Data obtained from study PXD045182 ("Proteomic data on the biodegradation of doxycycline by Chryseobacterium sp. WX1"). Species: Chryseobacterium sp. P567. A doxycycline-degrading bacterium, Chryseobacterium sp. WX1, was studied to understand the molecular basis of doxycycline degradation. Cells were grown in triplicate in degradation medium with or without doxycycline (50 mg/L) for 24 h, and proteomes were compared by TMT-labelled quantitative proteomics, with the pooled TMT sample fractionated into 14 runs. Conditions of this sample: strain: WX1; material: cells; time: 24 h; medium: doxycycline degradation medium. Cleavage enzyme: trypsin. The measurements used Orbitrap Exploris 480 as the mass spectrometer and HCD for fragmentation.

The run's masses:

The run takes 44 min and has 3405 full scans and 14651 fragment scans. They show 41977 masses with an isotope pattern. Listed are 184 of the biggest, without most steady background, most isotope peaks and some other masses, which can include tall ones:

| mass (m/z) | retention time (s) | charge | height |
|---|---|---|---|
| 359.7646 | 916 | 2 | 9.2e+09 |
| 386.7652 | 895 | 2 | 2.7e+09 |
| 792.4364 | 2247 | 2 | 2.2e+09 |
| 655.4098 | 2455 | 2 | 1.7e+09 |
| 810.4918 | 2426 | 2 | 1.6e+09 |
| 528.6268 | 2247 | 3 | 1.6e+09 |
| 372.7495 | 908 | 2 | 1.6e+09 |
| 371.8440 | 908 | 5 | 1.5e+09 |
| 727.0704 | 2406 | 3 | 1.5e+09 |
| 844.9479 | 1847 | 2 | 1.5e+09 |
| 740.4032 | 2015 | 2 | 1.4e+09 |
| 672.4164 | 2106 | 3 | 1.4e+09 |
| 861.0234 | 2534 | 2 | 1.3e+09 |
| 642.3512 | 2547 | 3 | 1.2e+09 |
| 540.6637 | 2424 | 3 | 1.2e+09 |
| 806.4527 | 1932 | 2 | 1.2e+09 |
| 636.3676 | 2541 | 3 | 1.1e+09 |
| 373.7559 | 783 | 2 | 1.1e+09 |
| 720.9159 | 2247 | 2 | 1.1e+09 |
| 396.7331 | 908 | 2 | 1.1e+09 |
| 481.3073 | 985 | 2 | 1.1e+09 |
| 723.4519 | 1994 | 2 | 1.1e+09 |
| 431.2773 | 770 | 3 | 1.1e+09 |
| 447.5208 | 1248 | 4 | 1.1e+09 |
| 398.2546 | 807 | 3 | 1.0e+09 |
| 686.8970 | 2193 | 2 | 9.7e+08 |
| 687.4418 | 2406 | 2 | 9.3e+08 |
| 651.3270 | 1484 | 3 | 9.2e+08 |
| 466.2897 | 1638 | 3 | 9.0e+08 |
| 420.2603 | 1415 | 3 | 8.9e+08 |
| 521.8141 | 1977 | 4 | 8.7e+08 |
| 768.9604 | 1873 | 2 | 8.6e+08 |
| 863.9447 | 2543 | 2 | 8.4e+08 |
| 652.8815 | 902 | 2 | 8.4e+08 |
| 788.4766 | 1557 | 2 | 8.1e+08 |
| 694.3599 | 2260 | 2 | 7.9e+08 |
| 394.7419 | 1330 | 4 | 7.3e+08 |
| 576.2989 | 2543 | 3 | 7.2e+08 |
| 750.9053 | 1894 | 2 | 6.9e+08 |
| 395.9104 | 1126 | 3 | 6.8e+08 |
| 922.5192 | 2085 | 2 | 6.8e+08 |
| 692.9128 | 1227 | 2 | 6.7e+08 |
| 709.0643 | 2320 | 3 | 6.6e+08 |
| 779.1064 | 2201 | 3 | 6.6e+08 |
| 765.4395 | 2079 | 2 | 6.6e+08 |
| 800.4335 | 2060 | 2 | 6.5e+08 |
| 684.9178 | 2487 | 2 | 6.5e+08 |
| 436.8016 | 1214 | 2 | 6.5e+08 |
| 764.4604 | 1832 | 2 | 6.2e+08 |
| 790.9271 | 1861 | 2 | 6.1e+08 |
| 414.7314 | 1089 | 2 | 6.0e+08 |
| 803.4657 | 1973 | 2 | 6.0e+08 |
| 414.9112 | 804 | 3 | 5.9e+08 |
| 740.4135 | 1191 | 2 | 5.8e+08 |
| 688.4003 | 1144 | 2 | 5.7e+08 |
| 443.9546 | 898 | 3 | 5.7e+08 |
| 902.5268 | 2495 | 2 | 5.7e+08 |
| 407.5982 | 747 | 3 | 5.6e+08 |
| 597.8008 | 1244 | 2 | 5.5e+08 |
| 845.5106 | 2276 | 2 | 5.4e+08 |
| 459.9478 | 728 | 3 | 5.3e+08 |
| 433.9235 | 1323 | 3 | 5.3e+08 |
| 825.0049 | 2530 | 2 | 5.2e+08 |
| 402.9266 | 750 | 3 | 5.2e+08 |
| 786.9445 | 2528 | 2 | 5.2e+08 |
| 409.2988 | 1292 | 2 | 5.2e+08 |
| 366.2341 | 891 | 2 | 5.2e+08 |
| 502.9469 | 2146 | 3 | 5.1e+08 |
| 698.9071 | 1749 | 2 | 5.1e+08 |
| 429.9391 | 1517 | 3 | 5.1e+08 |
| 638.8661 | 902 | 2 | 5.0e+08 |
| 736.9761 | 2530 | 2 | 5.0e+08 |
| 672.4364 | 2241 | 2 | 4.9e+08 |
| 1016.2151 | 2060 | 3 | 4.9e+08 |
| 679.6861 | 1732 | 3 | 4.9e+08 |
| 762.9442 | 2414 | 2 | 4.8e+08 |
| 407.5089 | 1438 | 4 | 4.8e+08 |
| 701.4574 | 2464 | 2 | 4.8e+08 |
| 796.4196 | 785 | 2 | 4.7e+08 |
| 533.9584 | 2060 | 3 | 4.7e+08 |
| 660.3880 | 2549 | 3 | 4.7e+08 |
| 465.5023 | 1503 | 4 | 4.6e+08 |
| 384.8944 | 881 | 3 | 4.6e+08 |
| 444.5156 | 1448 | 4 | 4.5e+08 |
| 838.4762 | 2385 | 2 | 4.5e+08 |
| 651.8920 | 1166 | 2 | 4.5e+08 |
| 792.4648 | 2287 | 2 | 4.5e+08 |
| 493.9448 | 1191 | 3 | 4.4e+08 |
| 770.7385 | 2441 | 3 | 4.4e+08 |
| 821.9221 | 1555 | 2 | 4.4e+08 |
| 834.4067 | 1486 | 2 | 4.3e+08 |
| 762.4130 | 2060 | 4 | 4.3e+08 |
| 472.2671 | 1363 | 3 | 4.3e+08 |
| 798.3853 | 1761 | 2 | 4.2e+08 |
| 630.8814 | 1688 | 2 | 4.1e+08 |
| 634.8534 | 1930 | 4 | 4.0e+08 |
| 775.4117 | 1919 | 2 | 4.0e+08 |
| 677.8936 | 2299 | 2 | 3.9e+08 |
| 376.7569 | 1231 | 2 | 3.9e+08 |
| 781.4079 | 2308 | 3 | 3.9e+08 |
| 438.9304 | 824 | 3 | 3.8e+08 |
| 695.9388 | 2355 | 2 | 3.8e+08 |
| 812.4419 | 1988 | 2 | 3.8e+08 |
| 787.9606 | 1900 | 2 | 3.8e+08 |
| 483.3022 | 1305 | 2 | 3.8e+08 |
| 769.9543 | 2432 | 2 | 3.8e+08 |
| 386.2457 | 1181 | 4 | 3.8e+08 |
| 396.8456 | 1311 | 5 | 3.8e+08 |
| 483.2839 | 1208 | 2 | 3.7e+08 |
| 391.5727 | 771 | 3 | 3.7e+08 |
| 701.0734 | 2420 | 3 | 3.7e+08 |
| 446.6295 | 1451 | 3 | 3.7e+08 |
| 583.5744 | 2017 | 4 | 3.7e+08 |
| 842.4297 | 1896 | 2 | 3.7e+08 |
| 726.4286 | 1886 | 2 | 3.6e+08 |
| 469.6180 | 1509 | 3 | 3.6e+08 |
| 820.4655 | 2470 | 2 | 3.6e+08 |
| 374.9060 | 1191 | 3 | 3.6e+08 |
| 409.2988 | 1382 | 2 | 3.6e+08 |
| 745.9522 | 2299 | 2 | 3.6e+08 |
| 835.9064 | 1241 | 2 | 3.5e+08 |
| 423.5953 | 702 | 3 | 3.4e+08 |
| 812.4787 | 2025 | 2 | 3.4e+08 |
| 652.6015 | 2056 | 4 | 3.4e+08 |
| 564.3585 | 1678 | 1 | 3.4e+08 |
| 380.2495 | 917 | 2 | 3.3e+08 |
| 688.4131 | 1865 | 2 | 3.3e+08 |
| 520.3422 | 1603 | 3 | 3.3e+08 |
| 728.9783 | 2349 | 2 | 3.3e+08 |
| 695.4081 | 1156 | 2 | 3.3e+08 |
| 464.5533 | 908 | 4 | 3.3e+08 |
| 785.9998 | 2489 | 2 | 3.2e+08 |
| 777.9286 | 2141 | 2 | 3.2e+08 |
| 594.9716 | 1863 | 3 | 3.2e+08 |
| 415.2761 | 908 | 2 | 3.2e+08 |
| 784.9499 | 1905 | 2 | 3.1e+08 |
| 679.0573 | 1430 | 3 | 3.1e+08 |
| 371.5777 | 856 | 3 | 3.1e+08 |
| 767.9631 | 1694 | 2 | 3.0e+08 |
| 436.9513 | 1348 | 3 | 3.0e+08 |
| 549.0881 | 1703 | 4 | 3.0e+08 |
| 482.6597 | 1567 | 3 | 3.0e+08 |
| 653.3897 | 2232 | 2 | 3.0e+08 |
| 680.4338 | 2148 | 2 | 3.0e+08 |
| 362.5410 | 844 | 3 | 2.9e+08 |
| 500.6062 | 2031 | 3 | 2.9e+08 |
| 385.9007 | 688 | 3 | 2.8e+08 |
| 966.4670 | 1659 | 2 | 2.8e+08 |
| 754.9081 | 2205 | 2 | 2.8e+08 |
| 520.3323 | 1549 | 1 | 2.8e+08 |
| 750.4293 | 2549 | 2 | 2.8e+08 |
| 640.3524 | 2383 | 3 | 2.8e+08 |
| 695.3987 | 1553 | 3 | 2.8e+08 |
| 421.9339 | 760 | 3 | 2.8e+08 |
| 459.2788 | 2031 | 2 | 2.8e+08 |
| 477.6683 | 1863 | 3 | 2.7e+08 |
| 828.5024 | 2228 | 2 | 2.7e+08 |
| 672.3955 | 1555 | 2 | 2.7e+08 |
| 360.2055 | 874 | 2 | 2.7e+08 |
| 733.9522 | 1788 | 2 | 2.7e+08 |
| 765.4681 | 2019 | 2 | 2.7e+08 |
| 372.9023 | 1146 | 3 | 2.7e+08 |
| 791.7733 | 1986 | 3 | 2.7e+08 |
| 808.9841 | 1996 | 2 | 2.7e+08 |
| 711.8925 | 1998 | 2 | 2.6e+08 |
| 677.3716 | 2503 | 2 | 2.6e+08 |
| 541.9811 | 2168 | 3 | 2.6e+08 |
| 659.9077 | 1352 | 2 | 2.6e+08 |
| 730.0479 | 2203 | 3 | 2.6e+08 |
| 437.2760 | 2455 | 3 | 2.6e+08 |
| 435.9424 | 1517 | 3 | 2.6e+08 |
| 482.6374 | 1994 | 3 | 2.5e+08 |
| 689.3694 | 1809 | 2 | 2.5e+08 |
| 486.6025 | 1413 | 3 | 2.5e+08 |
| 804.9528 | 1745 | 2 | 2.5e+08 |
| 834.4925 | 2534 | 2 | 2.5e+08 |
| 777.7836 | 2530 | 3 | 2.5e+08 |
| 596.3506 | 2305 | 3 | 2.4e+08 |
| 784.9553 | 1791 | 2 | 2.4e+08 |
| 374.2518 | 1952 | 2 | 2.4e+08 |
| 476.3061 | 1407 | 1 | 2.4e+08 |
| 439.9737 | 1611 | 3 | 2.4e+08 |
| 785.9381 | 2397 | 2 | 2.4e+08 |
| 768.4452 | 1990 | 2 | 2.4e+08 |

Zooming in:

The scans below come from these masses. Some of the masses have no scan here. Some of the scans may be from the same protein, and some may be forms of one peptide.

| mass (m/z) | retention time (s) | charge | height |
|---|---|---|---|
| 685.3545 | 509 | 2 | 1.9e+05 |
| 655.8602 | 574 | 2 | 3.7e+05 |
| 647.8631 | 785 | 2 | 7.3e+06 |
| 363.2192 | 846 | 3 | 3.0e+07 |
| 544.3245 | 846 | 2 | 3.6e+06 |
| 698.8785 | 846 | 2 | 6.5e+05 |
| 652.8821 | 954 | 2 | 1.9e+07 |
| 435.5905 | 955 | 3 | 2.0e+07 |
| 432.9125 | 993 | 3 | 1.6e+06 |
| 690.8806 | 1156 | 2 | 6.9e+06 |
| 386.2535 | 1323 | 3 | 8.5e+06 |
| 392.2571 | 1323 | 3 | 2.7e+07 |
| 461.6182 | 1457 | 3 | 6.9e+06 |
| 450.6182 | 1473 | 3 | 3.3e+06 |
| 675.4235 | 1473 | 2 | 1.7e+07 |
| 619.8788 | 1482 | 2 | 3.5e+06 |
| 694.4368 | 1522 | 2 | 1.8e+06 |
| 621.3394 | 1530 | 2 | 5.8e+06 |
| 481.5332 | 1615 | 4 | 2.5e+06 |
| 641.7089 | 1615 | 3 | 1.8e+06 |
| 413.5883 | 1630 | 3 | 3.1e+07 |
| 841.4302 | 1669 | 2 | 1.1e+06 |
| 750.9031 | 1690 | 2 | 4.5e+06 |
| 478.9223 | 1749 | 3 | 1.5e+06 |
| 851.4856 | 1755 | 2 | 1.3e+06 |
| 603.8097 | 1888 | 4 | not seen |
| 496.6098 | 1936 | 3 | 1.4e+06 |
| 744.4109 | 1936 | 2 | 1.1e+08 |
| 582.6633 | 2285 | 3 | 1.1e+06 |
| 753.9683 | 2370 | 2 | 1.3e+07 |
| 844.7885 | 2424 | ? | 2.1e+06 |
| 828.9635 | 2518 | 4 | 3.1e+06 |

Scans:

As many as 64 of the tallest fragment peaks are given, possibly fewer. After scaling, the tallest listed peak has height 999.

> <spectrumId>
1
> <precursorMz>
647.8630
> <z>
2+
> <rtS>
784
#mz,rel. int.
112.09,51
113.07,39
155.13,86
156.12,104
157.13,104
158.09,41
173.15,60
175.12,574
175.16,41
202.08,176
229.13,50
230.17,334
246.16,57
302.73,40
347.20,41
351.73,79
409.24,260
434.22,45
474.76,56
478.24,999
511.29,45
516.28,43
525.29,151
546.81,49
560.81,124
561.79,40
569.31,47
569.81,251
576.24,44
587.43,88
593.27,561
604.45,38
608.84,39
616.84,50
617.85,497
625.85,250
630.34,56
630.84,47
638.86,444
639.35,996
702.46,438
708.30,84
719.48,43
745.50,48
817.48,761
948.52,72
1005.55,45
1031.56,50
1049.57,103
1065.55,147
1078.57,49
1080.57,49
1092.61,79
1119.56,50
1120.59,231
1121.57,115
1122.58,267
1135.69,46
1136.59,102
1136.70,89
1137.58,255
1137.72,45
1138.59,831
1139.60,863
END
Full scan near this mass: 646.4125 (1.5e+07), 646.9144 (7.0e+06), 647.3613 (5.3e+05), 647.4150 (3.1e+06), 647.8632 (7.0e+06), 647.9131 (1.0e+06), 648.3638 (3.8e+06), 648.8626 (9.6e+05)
Possible identities:
* (tmt)-K(tmt)DDMTAR | very strong
Protein: Uncharacterized protein (EG352_17345, A0A1Z3W876, Chryseobacterium indologenes)
Assignments: 478.24 -> y4, 639.35 -> p-NH3²⁺, 817.48 -> b3, 175.12 -> y1, 593.27 -> y5, 638.86 -> p-H2O²⁺, 702.46 -> b2, 230.17 -> intact tag, 525.29 -> b5²⁺, 560.81 -> b6²⁺, 1049.57 -> b5, 587.43 -> b1, 708.30 -> y6, 948.52 -> b4, 246.16 -> y2, 474.76 -> b4²⁺, 112.09 -> immonium R-NH3, 1031.56 -> b5-H2O, 229.13 -> y2-NH3, 576.24 -> y5-NH3, 516.28 -> b5-H2O²⁺, 347.20 -> y3, 158.09 -> y1-NH3

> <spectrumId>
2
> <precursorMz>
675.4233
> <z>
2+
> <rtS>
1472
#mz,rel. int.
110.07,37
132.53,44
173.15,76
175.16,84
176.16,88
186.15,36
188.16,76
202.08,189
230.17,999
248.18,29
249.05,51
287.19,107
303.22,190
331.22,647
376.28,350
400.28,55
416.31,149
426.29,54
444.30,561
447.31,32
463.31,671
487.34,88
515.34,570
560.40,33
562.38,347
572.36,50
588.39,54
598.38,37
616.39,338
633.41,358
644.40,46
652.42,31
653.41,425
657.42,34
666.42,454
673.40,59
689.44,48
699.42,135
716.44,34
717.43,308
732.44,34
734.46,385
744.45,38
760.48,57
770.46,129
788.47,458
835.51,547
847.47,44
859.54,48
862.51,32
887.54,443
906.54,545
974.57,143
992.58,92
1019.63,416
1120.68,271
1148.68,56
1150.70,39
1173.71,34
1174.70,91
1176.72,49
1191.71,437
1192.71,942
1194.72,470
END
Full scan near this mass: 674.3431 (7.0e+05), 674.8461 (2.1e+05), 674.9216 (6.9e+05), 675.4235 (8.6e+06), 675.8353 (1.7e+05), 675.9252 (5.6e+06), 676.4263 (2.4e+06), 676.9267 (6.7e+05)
Possible identities:
* (tmt)-TLATTAVSK(tmt) | very strong
Protein: Cation:dicarboxylase symporter family transporter (EU348_04805, A0A411DJG8, Chryseobacterium indologenes)
Assignments: 230.17 -> intact tag, 463.31 -> y2, 331.22 -> b1, 515.34 -> b3, 444.30 -> b2, 835.51 -> y6, 906.54 -> y7, 788.47 -> b6, 666.42 -> p-H2O²⁺, 887.54 -> b7, 1019.63 -> y8, 734.46 -> y5, 633.41 -> y4, 376.28 -> y1, 562.38 -> y3, 616.39 -> b4, 717.43 -> b5, 303.22 -> a1, 416.31 -> a2, 974.57 -> b8, 699.42 -> b5-H2O, 770.46 -> b6-H2O, 487.34 -> a3, 760.48 -> a6, 588.39 -> a4, 426.29 -> b2-H2O, 689.44 -> a5, 859.54 -> a7, 598.38 -> b4-H2O, 716.44 -> y5-H2O

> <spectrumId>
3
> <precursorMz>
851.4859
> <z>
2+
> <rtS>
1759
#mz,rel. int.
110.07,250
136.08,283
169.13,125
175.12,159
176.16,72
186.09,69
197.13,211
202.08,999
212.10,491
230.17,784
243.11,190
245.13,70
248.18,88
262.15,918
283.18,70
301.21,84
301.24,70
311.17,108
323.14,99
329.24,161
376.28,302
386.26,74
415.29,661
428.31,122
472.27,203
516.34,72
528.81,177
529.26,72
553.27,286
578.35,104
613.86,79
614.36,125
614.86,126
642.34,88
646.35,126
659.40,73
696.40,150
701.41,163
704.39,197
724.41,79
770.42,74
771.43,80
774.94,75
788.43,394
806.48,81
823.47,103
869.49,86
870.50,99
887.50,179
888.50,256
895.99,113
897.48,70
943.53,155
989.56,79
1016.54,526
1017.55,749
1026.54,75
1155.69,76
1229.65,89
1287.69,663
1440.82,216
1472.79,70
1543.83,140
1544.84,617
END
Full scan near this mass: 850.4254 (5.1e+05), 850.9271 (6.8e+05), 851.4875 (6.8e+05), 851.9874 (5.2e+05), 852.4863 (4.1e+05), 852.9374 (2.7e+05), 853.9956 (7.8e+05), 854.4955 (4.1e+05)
Possible identities:
* GK(tmt)PFFHIVVADSR | very strong
Protein: Small ribosomal subunit protein bS16 (rpsP, A0A411DJU2, Chryseobacterium indologenes)
Assignments: 262.15 -> y2, 230.17 -> intact tag, 1287.69 -> y11, 415.29 -> b2, 110.07 -> immonium H, 1440.82 -> b11, 472.27 -> b6²⁺, 528.81 -> b7²⁺, 175.12 -> y1, 943.53 -> b6, 646.35 -> y6, 578.35 -> b8²⁺, 642.34 -> int(PFFHI), 806.48 -> b5, 1155.69 -> b8, 1026.54 -> y9-NH3, 659.40 -> b4, 529.26 -> int(PFFH), 245.13 -> y2-NH3

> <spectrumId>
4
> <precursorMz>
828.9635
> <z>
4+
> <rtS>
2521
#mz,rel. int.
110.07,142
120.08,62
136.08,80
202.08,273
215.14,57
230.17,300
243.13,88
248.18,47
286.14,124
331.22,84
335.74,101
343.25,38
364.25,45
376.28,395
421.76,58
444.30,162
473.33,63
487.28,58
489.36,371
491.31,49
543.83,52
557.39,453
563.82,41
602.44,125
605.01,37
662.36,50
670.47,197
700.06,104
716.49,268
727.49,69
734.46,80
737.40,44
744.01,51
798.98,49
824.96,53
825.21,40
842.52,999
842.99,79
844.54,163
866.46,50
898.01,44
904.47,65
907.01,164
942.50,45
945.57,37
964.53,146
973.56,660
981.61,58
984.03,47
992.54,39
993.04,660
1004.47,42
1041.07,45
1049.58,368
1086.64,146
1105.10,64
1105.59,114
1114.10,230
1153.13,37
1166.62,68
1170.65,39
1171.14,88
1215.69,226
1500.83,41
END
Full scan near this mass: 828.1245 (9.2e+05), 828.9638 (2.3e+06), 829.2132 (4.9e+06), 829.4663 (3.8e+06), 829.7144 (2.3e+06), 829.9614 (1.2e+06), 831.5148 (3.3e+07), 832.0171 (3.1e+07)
Possible identities:
* (tmt)-TIIIGDMLELGDESEK(tmt)EHQNILK(tmt) | very strong
Protein: UDP-N-acetylmuramoyl-tripeptide--D-alanyl-D-alanine ligase (murF, A0A411DIW2, Chryseobacterium indologenes)
Assignments: 842.52 -> b6, 973.56 -> b7, 993.04 -> y13²⁺, 557.39 -> b3, 376.28 -> y1, 489.36 -> y2, 1049.58 -> y14²⁺, 230.17 -> intact tag, 716.49 -> y4, 1114.10 -> y15²⁺, 1215.69 -> b9, 670.47 -> b4, 907.01 -> y11²⁺, 844.54 -> y5, 444.30 -> b2, 964.53 -> y12²⁺, 1086.64 -> b8, 110.07 -> immonium H, 602.44 -> y3, 286.14 -> int(IGD), 1105.59 -> y15-NH3²⁺, 700.06 -> y14³⁺, 243.13 -> int(LE), 1171.14 -> y16²⁺ isotope, 331.22 -> b1, 734.46 -> y8²⁺, 727.49 -> b5, 1166.62 -> b17²⁺, 904.47 -> b20³⁺, 1105.10 -> y15-H2O²⁺, 981.61 -> y6, 215.14 -> int(LE-CO), 662.36 -> y13³⁺, 866.46 -> b19³⁺, 798.98 -> y9²⁺, 491.31 -> y6²⁺, 984.03 -> y13-H2O²⁺, 1041.07 -> y14-NH3²⁺, 898.01 -> y11-H2O²⁺, 1500.83 -> b12, 1170.65 -> y16²⁺, 605.01 -> y11³⁺, 945.57 -> a7

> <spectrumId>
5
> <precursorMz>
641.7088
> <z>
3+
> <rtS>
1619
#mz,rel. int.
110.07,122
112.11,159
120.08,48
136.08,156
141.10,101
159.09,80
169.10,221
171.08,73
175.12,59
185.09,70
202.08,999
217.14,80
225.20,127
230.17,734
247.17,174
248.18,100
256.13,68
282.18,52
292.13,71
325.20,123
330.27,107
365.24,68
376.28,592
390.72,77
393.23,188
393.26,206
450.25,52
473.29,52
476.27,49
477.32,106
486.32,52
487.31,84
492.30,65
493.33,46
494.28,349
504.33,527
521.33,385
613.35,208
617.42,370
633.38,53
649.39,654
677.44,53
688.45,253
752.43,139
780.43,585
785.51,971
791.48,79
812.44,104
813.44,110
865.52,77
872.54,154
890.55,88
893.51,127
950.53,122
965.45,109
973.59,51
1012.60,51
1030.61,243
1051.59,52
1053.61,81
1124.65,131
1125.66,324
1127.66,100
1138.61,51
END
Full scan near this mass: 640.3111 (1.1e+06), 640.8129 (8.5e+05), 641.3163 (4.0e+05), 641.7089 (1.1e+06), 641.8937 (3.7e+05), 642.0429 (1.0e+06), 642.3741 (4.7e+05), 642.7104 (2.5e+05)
Possible identities:
* K(tmt)YQMIGTSPALQK(tmt) | very strong
Protein: Sigma-54-dependent Fis family transcriptional regulator (EU348_21545, A0A411DTI8, Chryseobacterium indologenes)
Assignments: 785.51 -> y5, 230.17 -> intact tag, 649.39 -> b3, 376.28 -> y1, 780.43 -> b4, 504.33 -> y2, 521.33 -> b2, 617.42 -> y3, 688.45 -> y4, 1030.61 -> y8, 169.10 -> int(PA), 393.26 -> y5²⁺, 136.08 -> immonium Y, 872.54 -> y6, 752.43 -> a4, 893.51 -> b5, 325.20 -> b3²⁺, 950.53 -> b6, 330.27 -> a1, 141.10 -> int(PA-CO), 865.52 -> a5, 390.72 -> b4²⁺, 292.13 -> int(YQ), 185.09 -> int(SP), 256.13 -> int(SPA), 282.18 -> int(PAL), 1051.59 -> b7, 486.32 -> y2-H2O, 973.59 -> y7, 1012.60 -> y8-H2O, 1138.61 -> b8, 493.33 -> a2

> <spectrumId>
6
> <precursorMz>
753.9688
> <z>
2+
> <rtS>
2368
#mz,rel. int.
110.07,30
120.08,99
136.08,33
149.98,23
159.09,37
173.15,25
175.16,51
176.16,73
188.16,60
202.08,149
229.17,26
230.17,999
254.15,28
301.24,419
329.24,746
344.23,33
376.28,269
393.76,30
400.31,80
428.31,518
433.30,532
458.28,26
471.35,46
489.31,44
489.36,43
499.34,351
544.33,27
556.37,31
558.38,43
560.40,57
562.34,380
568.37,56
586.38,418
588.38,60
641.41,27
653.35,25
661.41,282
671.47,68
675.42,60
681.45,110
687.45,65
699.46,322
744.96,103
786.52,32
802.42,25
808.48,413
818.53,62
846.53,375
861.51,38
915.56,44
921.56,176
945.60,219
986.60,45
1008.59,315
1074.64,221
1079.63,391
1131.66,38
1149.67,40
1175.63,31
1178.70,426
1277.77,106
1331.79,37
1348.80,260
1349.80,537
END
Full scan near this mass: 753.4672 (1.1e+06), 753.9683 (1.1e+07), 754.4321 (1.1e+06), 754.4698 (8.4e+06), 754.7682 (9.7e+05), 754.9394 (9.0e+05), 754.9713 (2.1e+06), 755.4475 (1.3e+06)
Possible identities:
* (tmt)-VVASLFVEGK(tmt) | very strong
Protein: Acyltransferase domain-containing protein (EU348_06885, A0A411DKL9, Chryseobacterium indologenes)
Assignments: 230.17 -> intact tag, 329.24 -> b1, 433.30 -> y2, 428.31 -> b2, 1178.70 -> y9, 301.24 -> a1, 586.38 -> b4, 808.48 -> y5, 1079.63 -> y8, 562.34 -> y3, 846.53 -> b6, 499.34 -> b3, 699.46 -> b5, 1008.59 -> y7, 661.41 -> y4, 376.28 -> y1, 1074.64 -> b8, 945.60 -> b7, 921.56 -> y6, 681.45 -> b5-H2O, 744.96 -> p-H2O²⁺, 120.08 -> immonium F, 400.31 -> a2, 671.47 -> a5, 818.53 -> a6, 568.37 -> b4-H2O, 471.35 -> a3, 558.38 -> a4, 1131.66 -> b9, 544.33 -> y3-H2O

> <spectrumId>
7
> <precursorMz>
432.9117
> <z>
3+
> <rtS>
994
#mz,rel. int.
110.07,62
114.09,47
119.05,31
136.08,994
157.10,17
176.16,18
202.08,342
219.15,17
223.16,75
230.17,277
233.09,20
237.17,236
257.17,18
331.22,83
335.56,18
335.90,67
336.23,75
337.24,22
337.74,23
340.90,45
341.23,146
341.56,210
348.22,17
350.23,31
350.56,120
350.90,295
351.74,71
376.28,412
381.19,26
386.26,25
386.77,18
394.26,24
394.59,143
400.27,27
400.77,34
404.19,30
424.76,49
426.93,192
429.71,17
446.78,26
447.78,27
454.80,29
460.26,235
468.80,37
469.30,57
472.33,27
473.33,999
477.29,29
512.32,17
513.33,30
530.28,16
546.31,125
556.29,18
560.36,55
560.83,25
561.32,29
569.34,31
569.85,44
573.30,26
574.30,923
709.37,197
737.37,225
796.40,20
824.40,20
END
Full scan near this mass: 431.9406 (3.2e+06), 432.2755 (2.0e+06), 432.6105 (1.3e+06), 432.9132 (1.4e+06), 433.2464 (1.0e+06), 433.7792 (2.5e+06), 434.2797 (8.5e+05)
Possible identities:
* (tmt)-TENYSPK(tmt) | very strong
Protein: UDP-N-acetylmuramoyl-tripeptide--D-alanyl-D-alanine ligase (murF, A0A411DIW2, Chryseobacterium indologenes)
Assignments: 473.33 -> y2, 136.08 -> immonium Y, 574.30 -> b3, 376.28 -> y1, 230.17 -> intact tag, 237.17 -> y2²⁺, 460.26 -> b2, 737.37 -> b4, 709.37 -> a4, 546.31 -> a3, 331.22 -> b1, 560.36 -> y3, 824.40 -> b5, 796.40 -> a5, 556.29 -> b3-H2O

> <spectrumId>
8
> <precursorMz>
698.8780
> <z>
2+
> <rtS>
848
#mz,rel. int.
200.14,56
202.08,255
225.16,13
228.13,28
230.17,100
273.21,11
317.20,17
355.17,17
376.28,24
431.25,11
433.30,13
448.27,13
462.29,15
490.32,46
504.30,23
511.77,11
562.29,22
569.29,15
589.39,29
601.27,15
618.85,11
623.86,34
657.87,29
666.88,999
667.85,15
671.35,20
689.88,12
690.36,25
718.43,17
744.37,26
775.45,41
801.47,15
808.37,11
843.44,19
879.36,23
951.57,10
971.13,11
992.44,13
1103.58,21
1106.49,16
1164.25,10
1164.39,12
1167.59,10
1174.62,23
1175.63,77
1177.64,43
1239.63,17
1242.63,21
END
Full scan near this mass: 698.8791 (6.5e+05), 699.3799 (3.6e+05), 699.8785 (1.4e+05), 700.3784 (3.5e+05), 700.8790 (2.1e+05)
Possible identities:
* (tmt)-SGGTM(ox)EVGGK(tmt) | strong
Protein: TonB-dependent receptor (EU348_06805, A0A411DKL4, Chryseobacterium indologenes)
Assignments: 666.88 -> p-CH4SO²⁺, 230.17 -> intact tag, 490.32 -> y3, 589.39 -> y4, 744.37 -> b6-CH4SO, 690.36 -> p-NH3²⁺, 376.28 -> y1, 843.44 -> b7-CH4SO, 718.43 -> y5, 317.20 -> b1, 801.47 -> y6-CH4SO, 433.30 -> y2, 689.88 -> p-H2O²⁺, 808.37 -> b6, 431.25 -> b3

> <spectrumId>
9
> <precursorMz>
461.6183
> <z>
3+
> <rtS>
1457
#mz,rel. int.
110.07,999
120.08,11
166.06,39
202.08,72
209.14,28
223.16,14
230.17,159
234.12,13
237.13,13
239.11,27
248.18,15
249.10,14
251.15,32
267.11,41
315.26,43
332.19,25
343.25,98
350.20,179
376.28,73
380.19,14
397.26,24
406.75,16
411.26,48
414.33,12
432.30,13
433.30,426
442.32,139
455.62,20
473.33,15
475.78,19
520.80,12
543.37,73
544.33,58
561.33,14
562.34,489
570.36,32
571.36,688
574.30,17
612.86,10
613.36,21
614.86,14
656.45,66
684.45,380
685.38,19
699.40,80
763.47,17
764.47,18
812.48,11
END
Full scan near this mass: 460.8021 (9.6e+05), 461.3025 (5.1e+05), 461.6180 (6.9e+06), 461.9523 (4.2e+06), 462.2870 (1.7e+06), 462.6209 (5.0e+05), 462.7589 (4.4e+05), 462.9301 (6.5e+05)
Possible identities:
* (tmt)-IVEIHEGK(tmt) | very strong
Protein: histidine kinase (EU348_17900, A0A411DRG7, Chryseobacterium indologenes)
Assignments: 110.07 -> immonium H, 571.36 -> b3, 562.34 -> y3, 433.30 -> y2, 684.45 -> b4, 350.20 -> y4²⁺, 230.17 -> intact tag, 442.32 -> b2, 343.25 -> b1, 699.40 -> y4, 543.37 -> a3, 376.28 -> y1, 656.45 -> a4, 544.33 -> y3-H2O, 411.26 -> b5²⁺, 315.26 -> a1, 267.11 -> int(HE), 251.15 -> int(IH), 239.11 -> int(HE-CO), 455.62 -> p-H2O³⁺, 475.78 -> b6²⁺, 406.75 -> y5²⁺, 249.10 -> int(HE-H2O), 380.19 -> int(EIH), 223.16 -> int(IH-CO), 414.33 -> a2, 520.80 -> y7²⁺, 812.48 -> y5

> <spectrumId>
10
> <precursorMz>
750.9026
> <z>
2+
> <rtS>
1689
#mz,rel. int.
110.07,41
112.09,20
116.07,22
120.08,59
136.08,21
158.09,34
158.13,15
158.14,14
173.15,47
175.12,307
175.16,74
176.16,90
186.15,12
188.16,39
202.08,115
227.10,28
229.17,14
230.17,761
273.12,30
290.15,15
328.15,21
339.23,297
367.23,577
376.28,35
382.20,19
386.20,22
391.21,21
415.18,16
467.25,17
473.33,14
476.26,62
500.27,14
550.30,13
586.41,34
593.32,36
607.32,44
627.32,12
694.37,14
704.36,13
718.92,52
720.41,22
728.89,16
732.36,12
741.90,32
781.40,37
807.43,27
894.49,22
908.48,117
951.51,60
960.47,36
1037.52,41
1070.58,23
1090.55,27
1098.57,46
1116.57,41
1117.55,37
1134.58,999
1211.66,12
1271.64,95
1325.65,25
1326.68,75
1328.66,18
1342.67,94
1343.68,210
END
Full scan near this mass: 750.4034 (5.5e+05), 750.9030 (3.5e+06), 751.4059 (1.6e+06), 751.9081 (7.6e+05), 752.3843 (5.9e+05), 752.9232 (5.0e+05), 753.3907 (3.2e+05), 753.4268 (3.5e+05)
Possible identities:
* (tmt)-HPETSLGFLDR | very strong
Protein: Small ribosomal subunit biogenesis GTPase RsgA (rsgA, A0A1Z3VZA3, Chryseobacterium indologenes)
Assignments: 1134.58 -> y10, 230.17 -> intact tag, 367.23 -> b1, 175.12 -> y1, 339.23 -> a1, 908.48 -> y8, 1326.68 -> b10, 476.26 -> b7²⁺, 951.51 -> b7, 120.08 -> immonium F, 1098.57 -> b8, 607.32 -> y5, 110.07 -> immonium H, 1037.52 -> y9, 1116.57 -> y10-H2O, 781.40 -> b5, 1117.55 -> y10-NH3, 593.32 -> b3, 158.09 -> y1-NH3, 741.90 -> p-H2O²⁺, 273.12 -> y2-NH3, 227.10 -> int(PE), 807.43 -> y7, 1070.58 -> a8, 720.41 -> y6, 894.49 -> b6, 386.20 -> y3-NH3, 391.21 -> b5²⁺, 328.15 -> int(PET), 112.09 -> immonium R-NH3, 382.20 -> b5-H2O²⁺, 467.25 -> b7-H2O²⁺, 415.18 -> int(PETS), 290.15 -> y2, 694.37 -> b4, 550.30 -> y4, 1211.66 -> b9

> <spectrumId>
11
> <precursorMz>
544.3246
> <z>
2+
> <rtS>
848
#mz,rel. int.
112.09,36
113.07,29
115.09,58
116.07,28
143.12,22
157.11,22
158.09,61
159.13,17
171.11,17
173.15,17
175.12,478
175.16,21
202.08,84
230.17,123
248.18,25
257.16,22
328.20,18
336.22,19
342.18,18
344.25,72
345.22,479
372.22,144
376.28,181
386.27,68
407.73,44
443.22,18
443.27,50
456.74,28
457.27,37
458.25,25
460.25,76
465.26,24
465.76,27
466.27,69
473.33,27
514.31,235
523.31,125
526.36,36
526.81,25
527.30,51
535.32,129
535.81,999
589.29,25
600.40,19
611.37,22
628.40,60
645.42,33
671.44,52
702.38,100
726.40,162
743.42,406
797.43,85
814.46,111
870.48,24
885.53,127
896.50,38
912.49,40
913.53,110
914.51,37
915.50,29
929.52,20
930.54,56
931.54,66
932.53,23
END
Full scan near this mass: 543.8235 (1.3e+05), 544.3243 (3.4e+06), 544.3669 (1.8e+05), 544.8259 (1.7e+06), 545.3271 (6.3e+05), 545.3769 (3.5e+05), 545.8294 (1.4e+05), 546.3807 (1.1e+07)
Possible identities:
* (tmt)-RLEDAVR | very strong
Protein: Acyltransferase domain-containing protein (EU348_06885, A0A411DKL9, Chryseobacterium indologenes)
Assignments: 535.81 -> p-NH3²⁺, 345.22 -> y3, 175.12 -> y1, 743.42 -> b4, 726.40 -> b4-NH3, 372.22 -> b4²⁺, 535.32 -> p-H2O²⁺, 885.53 -> a6, 230.17 -> intact tag, 814.46 -> b5, 913.53 -> b6, 702.38 -> y6, 797.43 -> b5-NH3, 460.25 -> y4, 386.27 -> b1, 158.09 -> y1-NH3, 628.40 -> b3, 407.73 -> b5²⁺, 896.50 -> b6-NH3, 457.27 -> b6²⁺, 112.09 -> immonium R-NH3, 589.29 -> y5, 611.37 -> b3-NH3, 143.12 -> int(AV-CO), 157.11 -> y1-H2O, 257.16 -> y2-NH3, 600.40 -> a3, 328.20 -> y3-NH3, 443.22 -> y4-NH3, 171.11 -> int(AV)

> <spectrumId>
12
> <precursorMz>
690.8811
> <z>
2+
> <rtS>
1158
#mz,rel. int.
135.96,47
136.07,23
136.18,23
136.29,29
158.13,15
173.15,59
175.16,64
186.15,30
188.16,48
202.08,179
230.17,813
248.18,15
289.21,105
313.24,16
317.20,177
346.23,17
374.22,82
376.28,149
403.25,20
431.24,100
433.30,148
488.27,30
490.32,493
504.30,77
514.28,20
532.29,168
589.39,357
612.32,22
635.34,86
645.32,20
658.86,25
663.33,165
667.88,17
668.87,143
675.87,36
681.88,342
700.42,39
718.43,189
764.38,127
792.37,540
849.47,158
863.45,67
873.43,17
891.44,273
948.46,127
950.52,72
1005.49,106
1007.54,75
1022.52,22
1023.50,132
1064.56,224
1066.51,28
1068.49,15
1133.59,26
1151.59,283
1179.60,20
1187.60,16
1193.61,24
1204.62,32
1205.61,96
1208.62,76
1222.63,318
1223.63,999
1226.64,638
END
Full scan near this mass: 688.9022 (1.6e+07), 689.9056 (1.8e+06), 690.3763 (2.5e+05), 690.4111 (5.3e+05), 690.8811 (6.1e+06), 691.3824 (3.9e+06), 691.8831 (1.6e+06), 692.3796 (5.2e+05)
Compared with scan 8, this peptide measures about 15.99 Da lighter. Shared peaks include scan 8's b1, b3, y1, y2, y3, y4 and y5. Shifted by that mass: scan 8's b6 to 792.37.
Possible identities:
* (tmt)-SGGTMEVGGK(tmt) | very strong
Protein: TonB-dependent receptor (EU348_06805, A0A411DKL4, Chryseobacterium indologenes)
Assignments: 230.17 -> intact tag, 792.37 -> b6, 490.32 -> y3, 589.39 -> y4, 681.88 -> p-H2O²⁺, 891.44 -> b7, 1064.56 -> y9, 718.43 -> y5, 317.20 -> b1, 532.29 -> b4, 663.33 -> b5, 849.47 -> y6, 376.28 -> y1, 433.30 -> y2, 948.46 -> b8, 764.38 -> a6, 1005.49 -> b9, 289.21 -> a1, 431.24 -> b3, 635.34 -> a5, 374.22 -> b2, 504.30 -> a4, 1007.54 -> y8, 950.52 -> y7, 863.45 -> a7, 700.42 -> y5-H2O, 645.32 -> b5-H2O, 514.28 -> b4-H2O, 403.25 -> a3, 346.23 -> a2, 873.43 -> b7-H2O

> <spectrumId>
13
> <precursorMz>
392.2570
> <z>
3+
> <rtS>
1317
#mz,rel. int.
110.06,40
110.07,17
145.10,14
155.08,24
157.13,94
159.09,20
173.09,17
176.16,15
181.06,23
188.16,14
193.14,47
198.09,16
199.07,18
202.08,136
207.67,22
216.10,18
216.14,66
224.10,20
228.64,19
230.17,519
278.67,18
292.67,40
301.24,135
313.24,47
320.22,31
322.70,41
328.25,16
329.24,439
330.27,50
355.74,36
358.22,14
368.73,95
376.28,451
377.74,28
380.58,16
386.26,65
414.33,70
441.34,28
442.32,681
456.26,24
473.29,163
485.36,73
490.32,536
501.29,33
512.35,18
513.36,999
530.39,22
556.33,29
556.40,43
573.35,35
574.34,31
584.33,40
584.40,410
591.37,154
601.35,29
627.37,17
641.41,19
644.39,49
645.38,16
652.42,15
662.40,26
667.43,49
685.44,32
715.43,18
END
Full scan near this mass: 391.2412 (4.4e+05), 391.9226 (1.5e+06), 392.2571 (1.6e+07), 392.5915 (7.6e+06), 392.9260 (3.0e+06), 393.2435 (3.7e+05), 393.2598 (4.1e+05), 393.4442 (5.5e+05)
Possible identities:
* (tmt)-VIAATNK(tmt) | moderate
* (tmt)-VLAATNK(tmt) | very weak
Protein: Sigma-54-dependent Fis family transcriptional regulator (EU348_21545, A0A411DTI8, Chryseobacterium indologenes)
Assignments under the best match: 513.36 -> b3, 442.32 -> b2, 490.32 -> y2, 230.17 -> intact tag, 376.28 -> y1, 329.24 -> b1, 584.40 -> b4, 473.29 -> y2-NH3, 591.37 -> y3, 301.24 -> a1, 485.36 -> a3, 414.33 -> a2, 386.26 -> p-H2O³⁺, 644.39 -> y4-H2O, 667.43 -> b5-H2O, 556.40 -> a4, 322.70 -> y4-H2O²⁺, 573.35 -> y3-H2O, 685.44 -> b5, 574.34 -> y3-NH3, 662.40 -> y4, 155.08 -> int(AT-H2O), 216.10 -> int(TN), 715.43 -> y5-H2O, 173.09 -> int(AT), 198.09 -> int(TN-H2O), 145.10 -> int(AT-CO), 358.22 -> y5-H2O²⁺

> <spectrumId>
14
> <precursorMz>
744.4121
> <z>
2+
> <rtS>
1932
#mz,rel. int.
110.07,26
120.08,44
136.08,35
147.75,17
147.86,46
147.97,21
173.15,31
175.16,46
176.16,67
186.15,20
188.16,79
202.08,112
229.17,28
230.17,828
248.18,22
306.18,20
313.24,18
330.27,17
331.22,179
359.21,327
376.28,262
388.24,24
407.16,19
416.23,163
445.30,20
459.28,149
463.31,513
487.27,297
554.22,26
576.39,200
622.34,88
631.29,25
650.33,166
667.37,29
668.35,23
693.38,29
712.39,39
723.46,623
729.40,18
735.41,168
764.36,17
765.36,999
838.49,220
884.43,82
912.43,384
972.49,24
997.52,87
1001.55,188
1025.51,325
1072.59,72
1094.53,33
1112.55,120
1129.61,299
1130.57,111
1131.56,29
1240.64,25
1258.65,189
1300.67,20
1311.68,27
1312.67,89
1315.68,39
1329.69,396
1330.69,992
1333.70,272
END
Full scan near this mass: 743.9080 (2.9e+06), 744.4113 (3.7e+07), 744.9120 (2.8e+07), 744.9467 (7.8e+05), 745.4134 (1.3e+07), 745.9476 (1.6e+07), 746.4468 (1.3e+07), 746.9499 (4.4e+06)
Possible identities:
* (tmt)-EGAYDFISK(tmt) | very strong
Protein: Sigma-54-dependent Fis family transcriptional regulator (EU348_21545, A0A411DTI8, Chryseobacterium indologenes)
Assignments: 765.36 -> b5, 230.17 -> intact tag, 723.46 -> y4, 463.31 -> y2, 912.43 -> b6, 359.21 -> b1, 1025.51 -> b7, 1129.61 -> y8, 487.27 -> b3, 376.28 -> y1, 838.49 -> y5, 576.39 -> y3, 1001.55 -> y6, 331.22 -> a1, 735.41 -> p-H2O²⁺, 650.33 -> b4, 416.23 -> b2, 459.28 -> a3, 1112.55 -> b8, 622.34 -> a4, 997.52 -> a7, 884.43 -> a6, 1072.59 -> y7, 120.08 -> immonium F, 136.08 -> immonium Y, 1094.53 -> b8-H2O, 388.24 -> a2, 445.30 -> y2-H2O, 407.16 -> int(GAYD)

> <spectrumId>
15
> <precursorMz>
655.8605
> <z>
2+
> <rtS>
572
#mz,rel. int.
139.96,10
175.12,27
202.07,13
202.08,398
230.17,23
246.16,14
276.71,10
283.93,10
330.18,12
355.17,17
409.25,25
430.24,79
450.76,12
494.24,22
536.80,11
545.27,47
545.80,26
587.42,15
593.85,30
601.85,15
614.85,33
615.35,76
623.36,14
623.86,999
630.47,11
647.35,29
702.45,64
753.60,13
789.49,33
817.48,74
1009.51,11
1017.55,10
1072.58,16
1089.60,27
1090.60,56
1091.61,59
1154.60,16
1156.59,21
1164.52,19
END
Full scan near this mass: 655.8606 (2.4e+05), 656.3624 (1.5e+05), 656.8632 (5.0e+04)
Against scan 1, the neutral mass is about 15.99 Da heavier. Shared peaks include scan 1's b1, b2, b3, y1 and y2. Shifted by that mass: scan 1's y4 to 494.24.
Possible identities:
* (tmt)-K(tmt)DDM(ox)TAR | strong
Protein: Uncharacterized protein (EG352_17345, A0A1Z3W876, Chryseobacterium indologenes)
Assignments: 623.86 -> p-CH4SO²⁺, 430.24 -> y4-CH4SO, 817.48 -> b3, 702.45 -> b2, 545.27 -> y5-CH4SO, 789.49 -> a3, 647.35 -> p-NH3²⁺, 175.12 -> y1, 230.17 -> intact tag, 494.24 -> y4, 587.42 -> b1, 246.16 -> y2, 330.18 -> y3-NH3

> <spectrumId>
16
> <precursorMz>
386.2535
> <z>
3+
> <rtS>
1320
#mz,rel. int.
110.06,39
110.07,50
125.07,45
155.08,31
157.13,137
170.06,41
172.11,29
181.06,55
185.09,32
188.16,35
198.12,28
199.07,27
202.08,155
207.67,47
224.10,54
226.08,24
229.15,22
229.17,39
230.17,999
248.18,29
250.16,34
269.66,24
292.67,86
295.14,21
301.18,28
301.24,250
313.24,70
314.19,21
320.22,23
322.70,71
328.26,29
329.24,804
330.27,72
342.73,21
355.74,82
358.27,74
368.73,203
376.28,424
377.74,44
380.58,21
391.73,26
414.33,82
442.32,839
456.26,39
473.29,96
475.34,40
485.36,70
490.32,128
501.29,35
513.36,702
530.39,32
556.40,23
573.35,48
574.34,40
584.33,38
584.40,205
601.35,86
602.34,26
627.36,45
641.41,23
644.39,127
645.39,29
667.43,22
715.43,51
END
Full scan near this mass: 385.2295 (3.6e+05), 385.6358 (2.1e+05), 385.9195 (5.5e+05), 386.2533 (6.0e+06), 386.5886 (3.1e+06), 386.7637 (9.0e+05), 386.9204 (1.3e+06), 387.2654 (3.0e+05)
Possible identities:
* (tmt)-VIAAT(-h2o)NK(tmt) | moderate
* (tmt)-VLAAT(-h2o)NK(tmt) | very weak
Protein: Sigma-54-dependent Fis family transcriptional regulator (EU348_21545, A0A411DTI8, Chryseobacterium indologenes)
Assignments under the best match: 230.17 -> intact tag, 442.32 -> b2, 329.24 -> b1, 513.36 -> b3, 376.28 -> y1, 301.24 -> a1, 584.40 -> b4, 490.32 -> y2, 644.39 -> y4, 473.29 -> y2-NH3, 414.33 -> a2, 358.27 -> y1-H2O, 322.70 -> y4²⁺, 485.36 -> a3, 715.43 -> y5, 573.35 -> y3, 627.36 -> y4-NH3, 155.08 -> int(AT(-h2o)), 556.40 -> a4, 667.43 -> b5, 314.19 -> y4-NH3²⁺, 380.58 -> p-NH3³⁺

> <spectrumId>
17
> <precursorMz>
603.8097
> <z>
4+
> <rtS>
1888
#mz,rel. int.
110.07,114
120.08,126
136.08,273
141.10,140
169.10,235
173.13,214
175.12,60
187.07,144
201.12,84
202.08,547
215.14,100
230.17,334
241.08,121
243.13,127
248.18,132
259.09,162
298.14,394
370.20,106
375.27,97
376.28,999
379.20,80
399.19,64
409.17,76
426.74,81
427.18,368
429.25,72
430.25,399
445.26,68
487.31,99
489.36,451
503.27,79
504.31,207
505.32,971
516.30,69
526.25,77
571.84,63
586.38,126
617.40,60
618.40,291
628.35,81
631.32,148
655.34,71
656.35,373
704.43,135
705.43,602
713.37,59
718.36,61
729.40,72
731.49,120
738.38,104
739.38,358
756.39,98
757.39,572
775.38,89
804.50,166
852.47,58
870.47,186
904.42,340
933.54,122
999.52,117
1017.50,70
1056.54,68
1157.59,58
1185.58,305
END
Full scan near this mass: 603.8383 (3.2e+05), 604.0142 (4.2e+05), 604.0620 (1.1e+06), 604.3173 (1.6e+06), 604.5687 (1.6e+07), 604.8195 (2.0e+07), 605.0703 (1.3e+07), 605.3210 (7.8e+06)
Possible identities:
* (tmt)-QSADSGEIEEENYEIIK(tmt) | very strong
Protein: HlyC/CorC family transporter (EU348_02550, A0A411DIB7, Chryseobacterium indologenes)
Assignments: 376.28 -> y1, 489.36 -> y2, 904.42 -> b7, 230.17 -> intact tag, 136.08 -> immonium Y, 631.32 -> b4, 731.49 -> y4, 775.38 -> b6, 1017.50 -> b8, 516.30 -> b3, 445.26 -> b2, 718.36 -> b5
Likely also present: (tmt)-AEPETLEGEPAEEVSIEK(tmt), charge 4, m/z 604.57; its peaks: 430.25 -> b2, 505.32 -> y2, 618.40 -> y3, 656.35 -> b4, 705.43 -> y4, 757.39 -> b5, 804.50 -> y5, 870.47 -> b6, 933.54 -> y6, 999.52 -> b7, 1056.54 -> b8, 1185.58 -> b9

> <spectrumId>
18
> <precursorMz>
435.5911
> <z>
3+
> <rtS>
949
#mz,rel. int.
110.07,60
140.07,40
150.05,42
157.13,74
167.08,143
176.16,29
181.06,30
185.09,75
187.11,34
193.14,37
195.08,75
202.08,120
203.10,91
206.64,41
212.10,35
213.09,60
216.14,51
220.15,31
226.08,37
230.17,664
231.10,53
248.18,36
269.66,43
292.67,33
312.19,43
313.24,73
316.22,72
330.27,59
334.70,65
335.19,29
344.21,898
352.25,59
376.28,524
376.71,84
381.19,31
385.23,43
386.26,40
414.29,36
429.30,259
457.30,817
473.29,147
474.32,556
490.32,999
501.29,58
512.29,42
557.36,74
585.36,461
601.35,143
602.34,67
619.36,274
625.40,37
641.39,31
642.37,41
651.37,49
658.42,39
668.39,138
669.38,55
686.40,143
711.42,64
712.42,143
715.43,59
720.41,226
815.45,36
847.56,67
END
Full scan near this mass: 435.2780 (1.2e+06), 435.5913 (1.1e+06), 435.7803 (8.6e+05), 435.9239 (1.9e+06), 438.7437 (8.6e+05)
Possible identities:
* (tmt)-NLQTENK(tmt) | very strong
Protein: Sigma-54-dependent Fis family transcriptional regulator (EU348_21545, A0A411DTI8, Chryseobacterium indologenes)
Assignments: 490.32 -> y2, 344.21 -> b1, 457.30 -> b2, 230.17 -> intact tag, 376.28 -> y1, 585.36 -> b3, 619.36 -> y3, 429.30 -> a2, 720.41 -> y4, 473.29 -> y2-NH3, 686.40 -> b4, 601.35 -> y3-H2O, 668.39 -> b4-H2O, 203.10 -> int(TE-CO), 557.36 -> a3, 316.22 -> a1, 602.34 -> y3-NH3, 213.09 -> int(TE-H2O), 669.38 -> b4-NH3, 231.10 -> int(TE), 815.45 -> b5

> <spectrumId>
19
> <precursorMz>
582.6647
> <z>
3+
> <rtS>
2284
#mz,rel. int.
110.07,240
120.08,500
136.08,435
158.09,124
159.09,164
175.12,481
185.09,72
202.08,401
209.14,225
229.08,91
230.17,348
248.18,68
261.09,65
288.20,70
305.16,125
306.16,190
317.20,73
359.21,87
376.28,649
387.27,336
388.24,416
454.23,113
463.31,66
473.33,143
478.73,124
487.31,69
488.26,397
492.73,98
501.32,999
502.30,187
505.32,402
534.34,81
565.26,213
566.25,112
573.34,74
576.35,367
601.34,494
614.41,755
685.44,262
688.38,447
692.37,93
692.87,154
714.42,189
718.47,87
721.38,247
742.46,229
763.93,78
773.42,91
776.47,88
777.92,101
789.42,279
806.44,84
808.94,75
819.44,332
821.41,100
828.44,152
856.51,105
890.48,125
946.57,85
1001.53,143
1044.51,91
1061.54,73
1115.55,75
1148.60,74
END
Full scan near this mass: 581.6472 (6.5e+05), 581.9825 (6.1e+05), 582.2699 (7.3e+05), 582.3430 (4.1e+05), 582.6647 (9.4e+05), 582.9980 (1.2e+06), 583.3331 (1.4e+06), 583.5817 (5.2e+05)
Possible identities:
* (tmt)-SAILAGNTTWDVLR | very strong
Protein: TonB-dependent receptor (EU348_06805, A0A411DKL4, Chryseobacterium indologenes)
Assignments: 501.32 -> b3, 614.41 -> b4, 175.12 -> y1, 688.38 -> y5, 388.24 -> b2, 230.17 -> intact tag, 387.27 -> y3, 789.42 -> y6, 685.44 -> b5, 742.46 -> b6, 502.30 -> y4, 159.09 -> immonium W, 473.33 -> a3, 890.48 -> y7, 158.09 -> y1-NH3, 856.51 -> b7, 1044.51 -> y9-NH3, 1115.55 -> y10-NH3, 317.20 -> b1, 1061.54 -> y9, 288.20 -> y2

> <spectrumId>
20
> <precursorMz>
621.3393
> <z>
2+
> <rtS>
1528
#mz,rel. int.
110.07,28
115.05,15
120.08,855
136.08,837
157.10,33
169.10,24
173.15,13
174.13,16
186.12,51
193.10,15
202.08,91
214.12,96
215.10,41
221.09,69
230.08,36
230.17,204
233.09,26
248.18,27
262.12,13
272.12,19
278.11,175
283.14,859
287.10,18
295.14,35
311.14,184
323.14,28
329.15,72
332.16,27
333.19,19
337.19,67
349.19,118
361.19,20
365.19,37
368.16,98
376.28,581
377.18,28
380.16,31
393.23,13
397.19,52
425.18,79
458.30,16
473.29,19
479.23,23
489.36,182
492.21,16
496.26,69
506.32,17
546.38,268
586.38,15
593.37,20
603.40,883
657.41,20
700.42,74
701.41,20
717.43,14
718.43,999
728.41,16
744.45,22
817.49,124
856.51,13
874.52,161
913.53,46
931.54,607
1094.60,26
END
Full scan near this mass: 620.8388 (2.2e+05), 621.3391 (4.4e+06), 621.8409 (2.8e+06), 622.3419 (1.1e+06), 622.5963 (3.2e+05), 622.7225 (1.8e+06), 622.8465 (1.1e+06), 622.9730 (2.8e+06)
Possible identities: unidentified

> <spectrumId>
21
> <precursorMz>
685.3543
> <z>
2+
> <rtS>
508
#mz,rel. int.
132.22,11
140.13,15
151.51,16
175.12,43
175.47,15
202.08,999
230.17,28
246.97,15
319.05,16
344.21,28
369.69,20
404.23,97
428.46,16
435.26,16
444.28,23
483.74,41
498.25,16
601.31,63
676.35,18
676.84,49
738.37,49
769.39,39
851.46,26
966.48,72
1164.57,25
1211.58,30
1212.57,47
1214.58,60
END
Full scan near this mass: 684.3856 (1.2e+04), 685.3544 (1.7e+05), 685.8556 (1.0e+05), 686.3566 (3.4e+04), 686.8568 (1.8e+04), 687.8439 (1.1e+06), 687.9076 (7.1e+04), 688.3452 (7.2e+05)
Possible identities:
* (tmt)-NQEHIDQTR | strong
Protein: Patatin (EU348_03435, A0A411DIQ9, Chryseobacterium indologenes)
Assignments: 404.23 -> y3, 966.48 -> b6, 601.31 -> b3, 738.37 -> b4, 676.84 -> p-NH3²⁺, 175.12 -> y1, 483.74 -> b6²⁺, 769.39 -> y6, 230.17 -> intact tag, 344.21 -> b1, 851.46 -> b5, 444.28 -> a2, 369.69 -> b4²⁺, 676.35 -> p-H2O²⁺

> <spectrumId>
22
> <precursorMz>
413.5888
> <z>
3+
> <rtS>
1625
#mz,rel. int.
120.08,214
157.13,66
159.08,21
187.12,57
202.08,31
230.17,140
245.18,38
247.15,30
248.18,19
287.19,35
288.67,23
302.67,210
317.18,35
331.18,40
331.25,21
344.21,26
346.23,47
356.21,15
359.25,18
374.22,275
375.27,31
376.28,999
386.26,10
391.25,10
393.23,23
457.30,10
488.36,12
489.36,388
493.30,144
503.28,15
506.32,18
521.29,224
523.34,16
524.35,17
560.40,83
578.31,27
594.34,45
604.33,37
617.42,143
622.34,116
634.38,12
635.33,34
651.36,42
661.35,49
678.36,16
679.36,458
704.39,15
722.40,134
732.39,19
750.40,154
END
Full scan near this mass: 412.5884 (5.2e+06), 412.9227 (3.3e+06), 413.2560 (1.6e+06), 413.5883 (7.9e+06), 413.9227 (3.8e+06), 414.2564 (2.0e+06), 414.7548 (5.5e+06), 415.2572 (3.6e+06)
Possible identities:
* (tmt)-GSFTGAIK(tmt) | very strong
Protein: Sigma-54-dependent Fis family transcriptional regulator (EU348_21545, A0A411DTI8, Chryseobacterium indologenes)
Assignments: 376.28 -> y1, 679.36 -> b5, 489.36 -> y2, 374.22 -> b2, 521.29 -> b3, 120.08 -> immonium F, 750.40 -> b6, 493.30 -> a3, 617.42 -> y4, 230.17 -> intact tag, 722.40 -> a6, 622.34 -> b4, 560.40 -> y3, 661.35 -> b5-H2O, 346.23 -> a2, 594.34 -> a4, 651.36 -> a5, 245.18 -> y2²⁺, 604.33 -> b4-H2O, 287.19 -> b1, 159.08 -> int(TG), 732.39 -> b6-H2O, 359.25 -> y1-NH3, 356.21 -> b2-H2O, 503.28 -> b3-H2O

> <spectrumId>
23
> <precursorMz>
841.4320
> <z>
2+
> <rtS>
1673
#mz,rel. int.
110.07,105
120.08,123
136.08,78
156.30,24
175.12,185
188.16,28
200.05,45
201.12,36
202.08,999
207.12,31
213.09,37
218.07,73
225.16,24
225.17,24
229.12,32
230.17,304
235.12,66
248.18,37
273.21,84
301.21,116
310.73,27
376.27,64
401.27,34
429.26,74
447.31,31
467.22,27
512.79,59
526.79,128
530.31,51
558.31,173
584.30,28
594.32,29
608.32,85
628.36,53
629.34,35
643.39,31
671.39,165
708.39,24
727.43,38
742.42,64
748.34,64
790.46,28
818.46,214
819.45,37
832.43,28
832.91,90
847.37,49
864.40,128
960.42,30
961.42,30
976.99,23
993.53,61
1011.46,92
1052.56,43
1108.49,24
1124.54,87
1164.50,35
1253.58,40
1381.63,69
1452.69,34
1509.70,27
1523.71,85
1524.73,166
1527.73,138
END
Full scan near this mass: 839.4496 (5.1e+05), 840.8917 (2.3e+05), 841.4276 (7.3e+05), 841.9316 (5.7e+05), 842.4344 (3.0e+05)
Possible identities:
* (tmt)-AQEIFPHYYER | very strong
Protein: GAF domain-containing protein (EU348_14140, A0A411DPN5, Chryseobacterium indologenes)
Assignments: 230.17 -> intact tag, 818.46 -> b5, 175.12 -> y1, 558.31 -> b3, 671.39 -> b4, 526.79 -> b7²⁺, 864.40 -> y6, 120.08 -> immonium F, 301.21 -> b1, 110.07 -> immonium H, 1011.46 -> y7, 832.91 -> p-NH3²⁺, 1124.54 -> y8, 608.32 -> b8²⁺, 273.21 -> a1, 136.08 -> immonium Y, 429.26 -> b2, 1381.63 -> y10, 235.12 -> int(PH), 530.31 -> a3, 847.37 -> y6-NH3, 1052.56 -> b7, 1253.58 -> y9, 401.27 -> a2, 207.12 -> int(PH-CO), 643.39 -> a4, 832.43 -> p-H2O²⁺, 790.46 -> a5, 467.22 -> y3

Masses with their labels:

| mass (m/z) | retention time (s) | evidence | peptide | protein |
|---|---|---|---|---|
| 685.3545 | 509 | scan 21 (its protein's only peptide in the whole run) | (tmt)-NQEHIDQTR | Patatin (A0A411DIQ9) (rests on one peptide) |
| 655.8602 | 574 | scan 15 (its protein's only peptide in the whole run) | (tmt)-K(tmt)DDM(ox)TAR | Uncharacterized protein (A0A1Z3W876) (rests on one peptide) |
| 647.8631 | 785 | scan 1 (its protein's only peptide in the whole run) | (tmt)-K(tmt)DDMTAR | Uncharacterized protein (A0A1Z3W876) (rests on one peptide) |
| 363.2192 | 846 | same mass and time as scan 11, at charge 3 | (tmt)-RLEDAVR | Acyltransferase domain-containing protein (A0A411DKL9) |
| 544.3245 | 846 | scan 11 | (tmt)-RLEDAVR | Acyltransferase domain-containing protein (A0A411DKL9) |
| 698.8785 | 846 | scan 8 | (tmt)-SGGTM(ox)EVGGK(tmt) | TonB-dependent receptor (A0A411DKL4) |
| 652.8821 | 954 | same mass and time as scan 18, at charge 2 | (tmt)-NLQTENK(tmt) | Sigma-54-dependent Fis family transcriptional regulator (A0A411DTI8) |
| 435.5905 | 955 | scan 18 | (tmt)-NLQTENK(tmt) | Sigma-54-dependent Fis family transcriptional regulator (A0A411DTI8) |
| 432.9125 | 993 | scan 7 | (tmt)-TENYSPK(tmt) | murF |
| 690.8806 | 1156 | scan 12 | (tmt)-SGGTMEVGGK(tmt) | TonB-dependent receptor (A0A411DKL4) |
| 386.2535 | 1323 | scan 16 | (tmt)-VIAAT(-h2o)NK(tmt) (I or L uncertain) | Sigma-54-dependent Fis family transcriptional regulator (A0A411DTI8) |
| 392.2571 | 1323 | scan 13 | (tmt)-VIAATNK(tmt) (I or L uncertain) | Sigma-54-dependent Fis family transcriptional regulator (A0A411DTI8) |
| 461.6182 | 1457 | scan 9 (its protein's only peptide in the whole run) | (tmt)-IVEIHEGK(tmt) | histidine kinase (A0A411DRG7) (rests on one peptide) |
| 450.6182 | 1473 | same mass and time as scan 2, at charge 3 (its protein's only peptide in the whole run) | (tmt)-TLATTAVSK(tmt) | Cation:dicarboxylase symporter family transporter (A0A411DJG8) (rests on one peptide) |
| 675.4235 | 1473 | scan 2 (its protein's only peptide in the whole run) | (tmt)-TLATTAVSK(tmt) | Cation:dicarboxylase symporter family transporter (A0A411DJG8) (rests on one peptide) |
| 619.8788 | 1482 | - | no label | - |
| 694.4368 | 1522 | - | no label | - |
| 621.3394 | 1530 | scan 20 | no label | - |
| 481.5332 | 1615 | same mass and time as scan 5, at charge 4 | K(tmt)YQMIGTSPALQK(tmt) | Sigma-54-dependent Fis family transcriptional regulator (A0A411DTI8) |
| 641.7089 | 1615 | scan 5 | K(tmt)YQMIGTSPALQK(tmt) | Sigma-54-dependent Fis family transcriptional regulator (A0A411DTI8) |
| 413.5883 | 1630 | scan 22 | (tmt)-GSFTGAIK(tmt) | Sigma-54-dependent Fis family transcriptional regulator (A0A411DTI8) |
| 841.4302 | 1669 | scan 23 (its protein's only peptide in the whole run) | (tmt)-AQEIFPHYYER | GAF domain-containing protein (A0A411DPN5) (rests on one peptide) |
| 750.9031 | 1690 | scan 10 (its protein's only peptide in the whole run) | (tmt)-HPETSLGFLDR | rsgA (rests on one peptide) |
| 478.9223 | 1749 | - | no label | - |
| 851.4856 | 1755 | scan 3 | GK(tmt)PFFHIVVADSR | rpsP |
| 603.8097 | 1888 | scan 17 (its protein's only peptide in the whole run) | (tmt)-QSADSGEIEEENYEIIK(tmt) | HlyC/CorC family transporter (A0A411DIB7) (rests on one peptide) |
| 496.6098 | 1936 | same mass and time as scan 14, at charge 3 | (tmt)-EGAYDFISK(tmt) | Sigma-54-dependent Fis family transcriptional regulator (A0A411DTI8) |
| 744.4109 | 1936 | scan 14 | (tmt)-EGAYDFISK(tmt) | Sigma-54-dependent Fis family transcriptional regulator (A0A411DTI8) |
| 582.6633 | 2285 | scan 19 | (tmt)-SAILAGNTTWDVLR | TonB-dependent receptor (A0A411DKL4) |
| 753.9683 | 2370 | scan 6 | (tmt)-VVASLFVEGK(tmt) | Acyltransferase domain-containing protein (A0A411DKL9) |
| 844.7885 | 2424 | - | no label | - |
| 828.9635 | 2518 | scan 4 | (tmt)-TIIIGDMLELGDESEK(tmt)EHQNILK(tmt) | murF |

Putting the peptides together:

- Scans 4 and 7: 2 peptides of UDP-N-acetylmuramoyl-tripeptide--D-alanyl-D-alanine ligase (murF, A0A411DIW2, Chryseobacterium indologenes). These scans cover residues 220-226 and 337-359 of its 423 residues.
- Scans 5, 13, 14, 16, 18 and 22: 5 peptides of Sigma-54-dependent Fis family transcriptional regulator (EU348_21545, A0A411DTI8, Chryseobacterium indologenes). These scans cover residues 96-104, 130-136, 145-157, 223-230 and 284-290 of its 394 residues.
- Scans 6 and 11: 2 peptides of Acyltransferase domain-containing protein (EU348_06885, A0A411DKL9, Chryseobacterium indologenes). These scans cover residues 281-287 and 818-827 of its 1416 residues.
- Scans 8, 12 and 19: 2 peptides of TonB-dependent receptor (EU348_06805, A0A411DKL4, Chryseobacterium indologenes). These scans cover residues 63-76 and 361-370 of its 728 residues.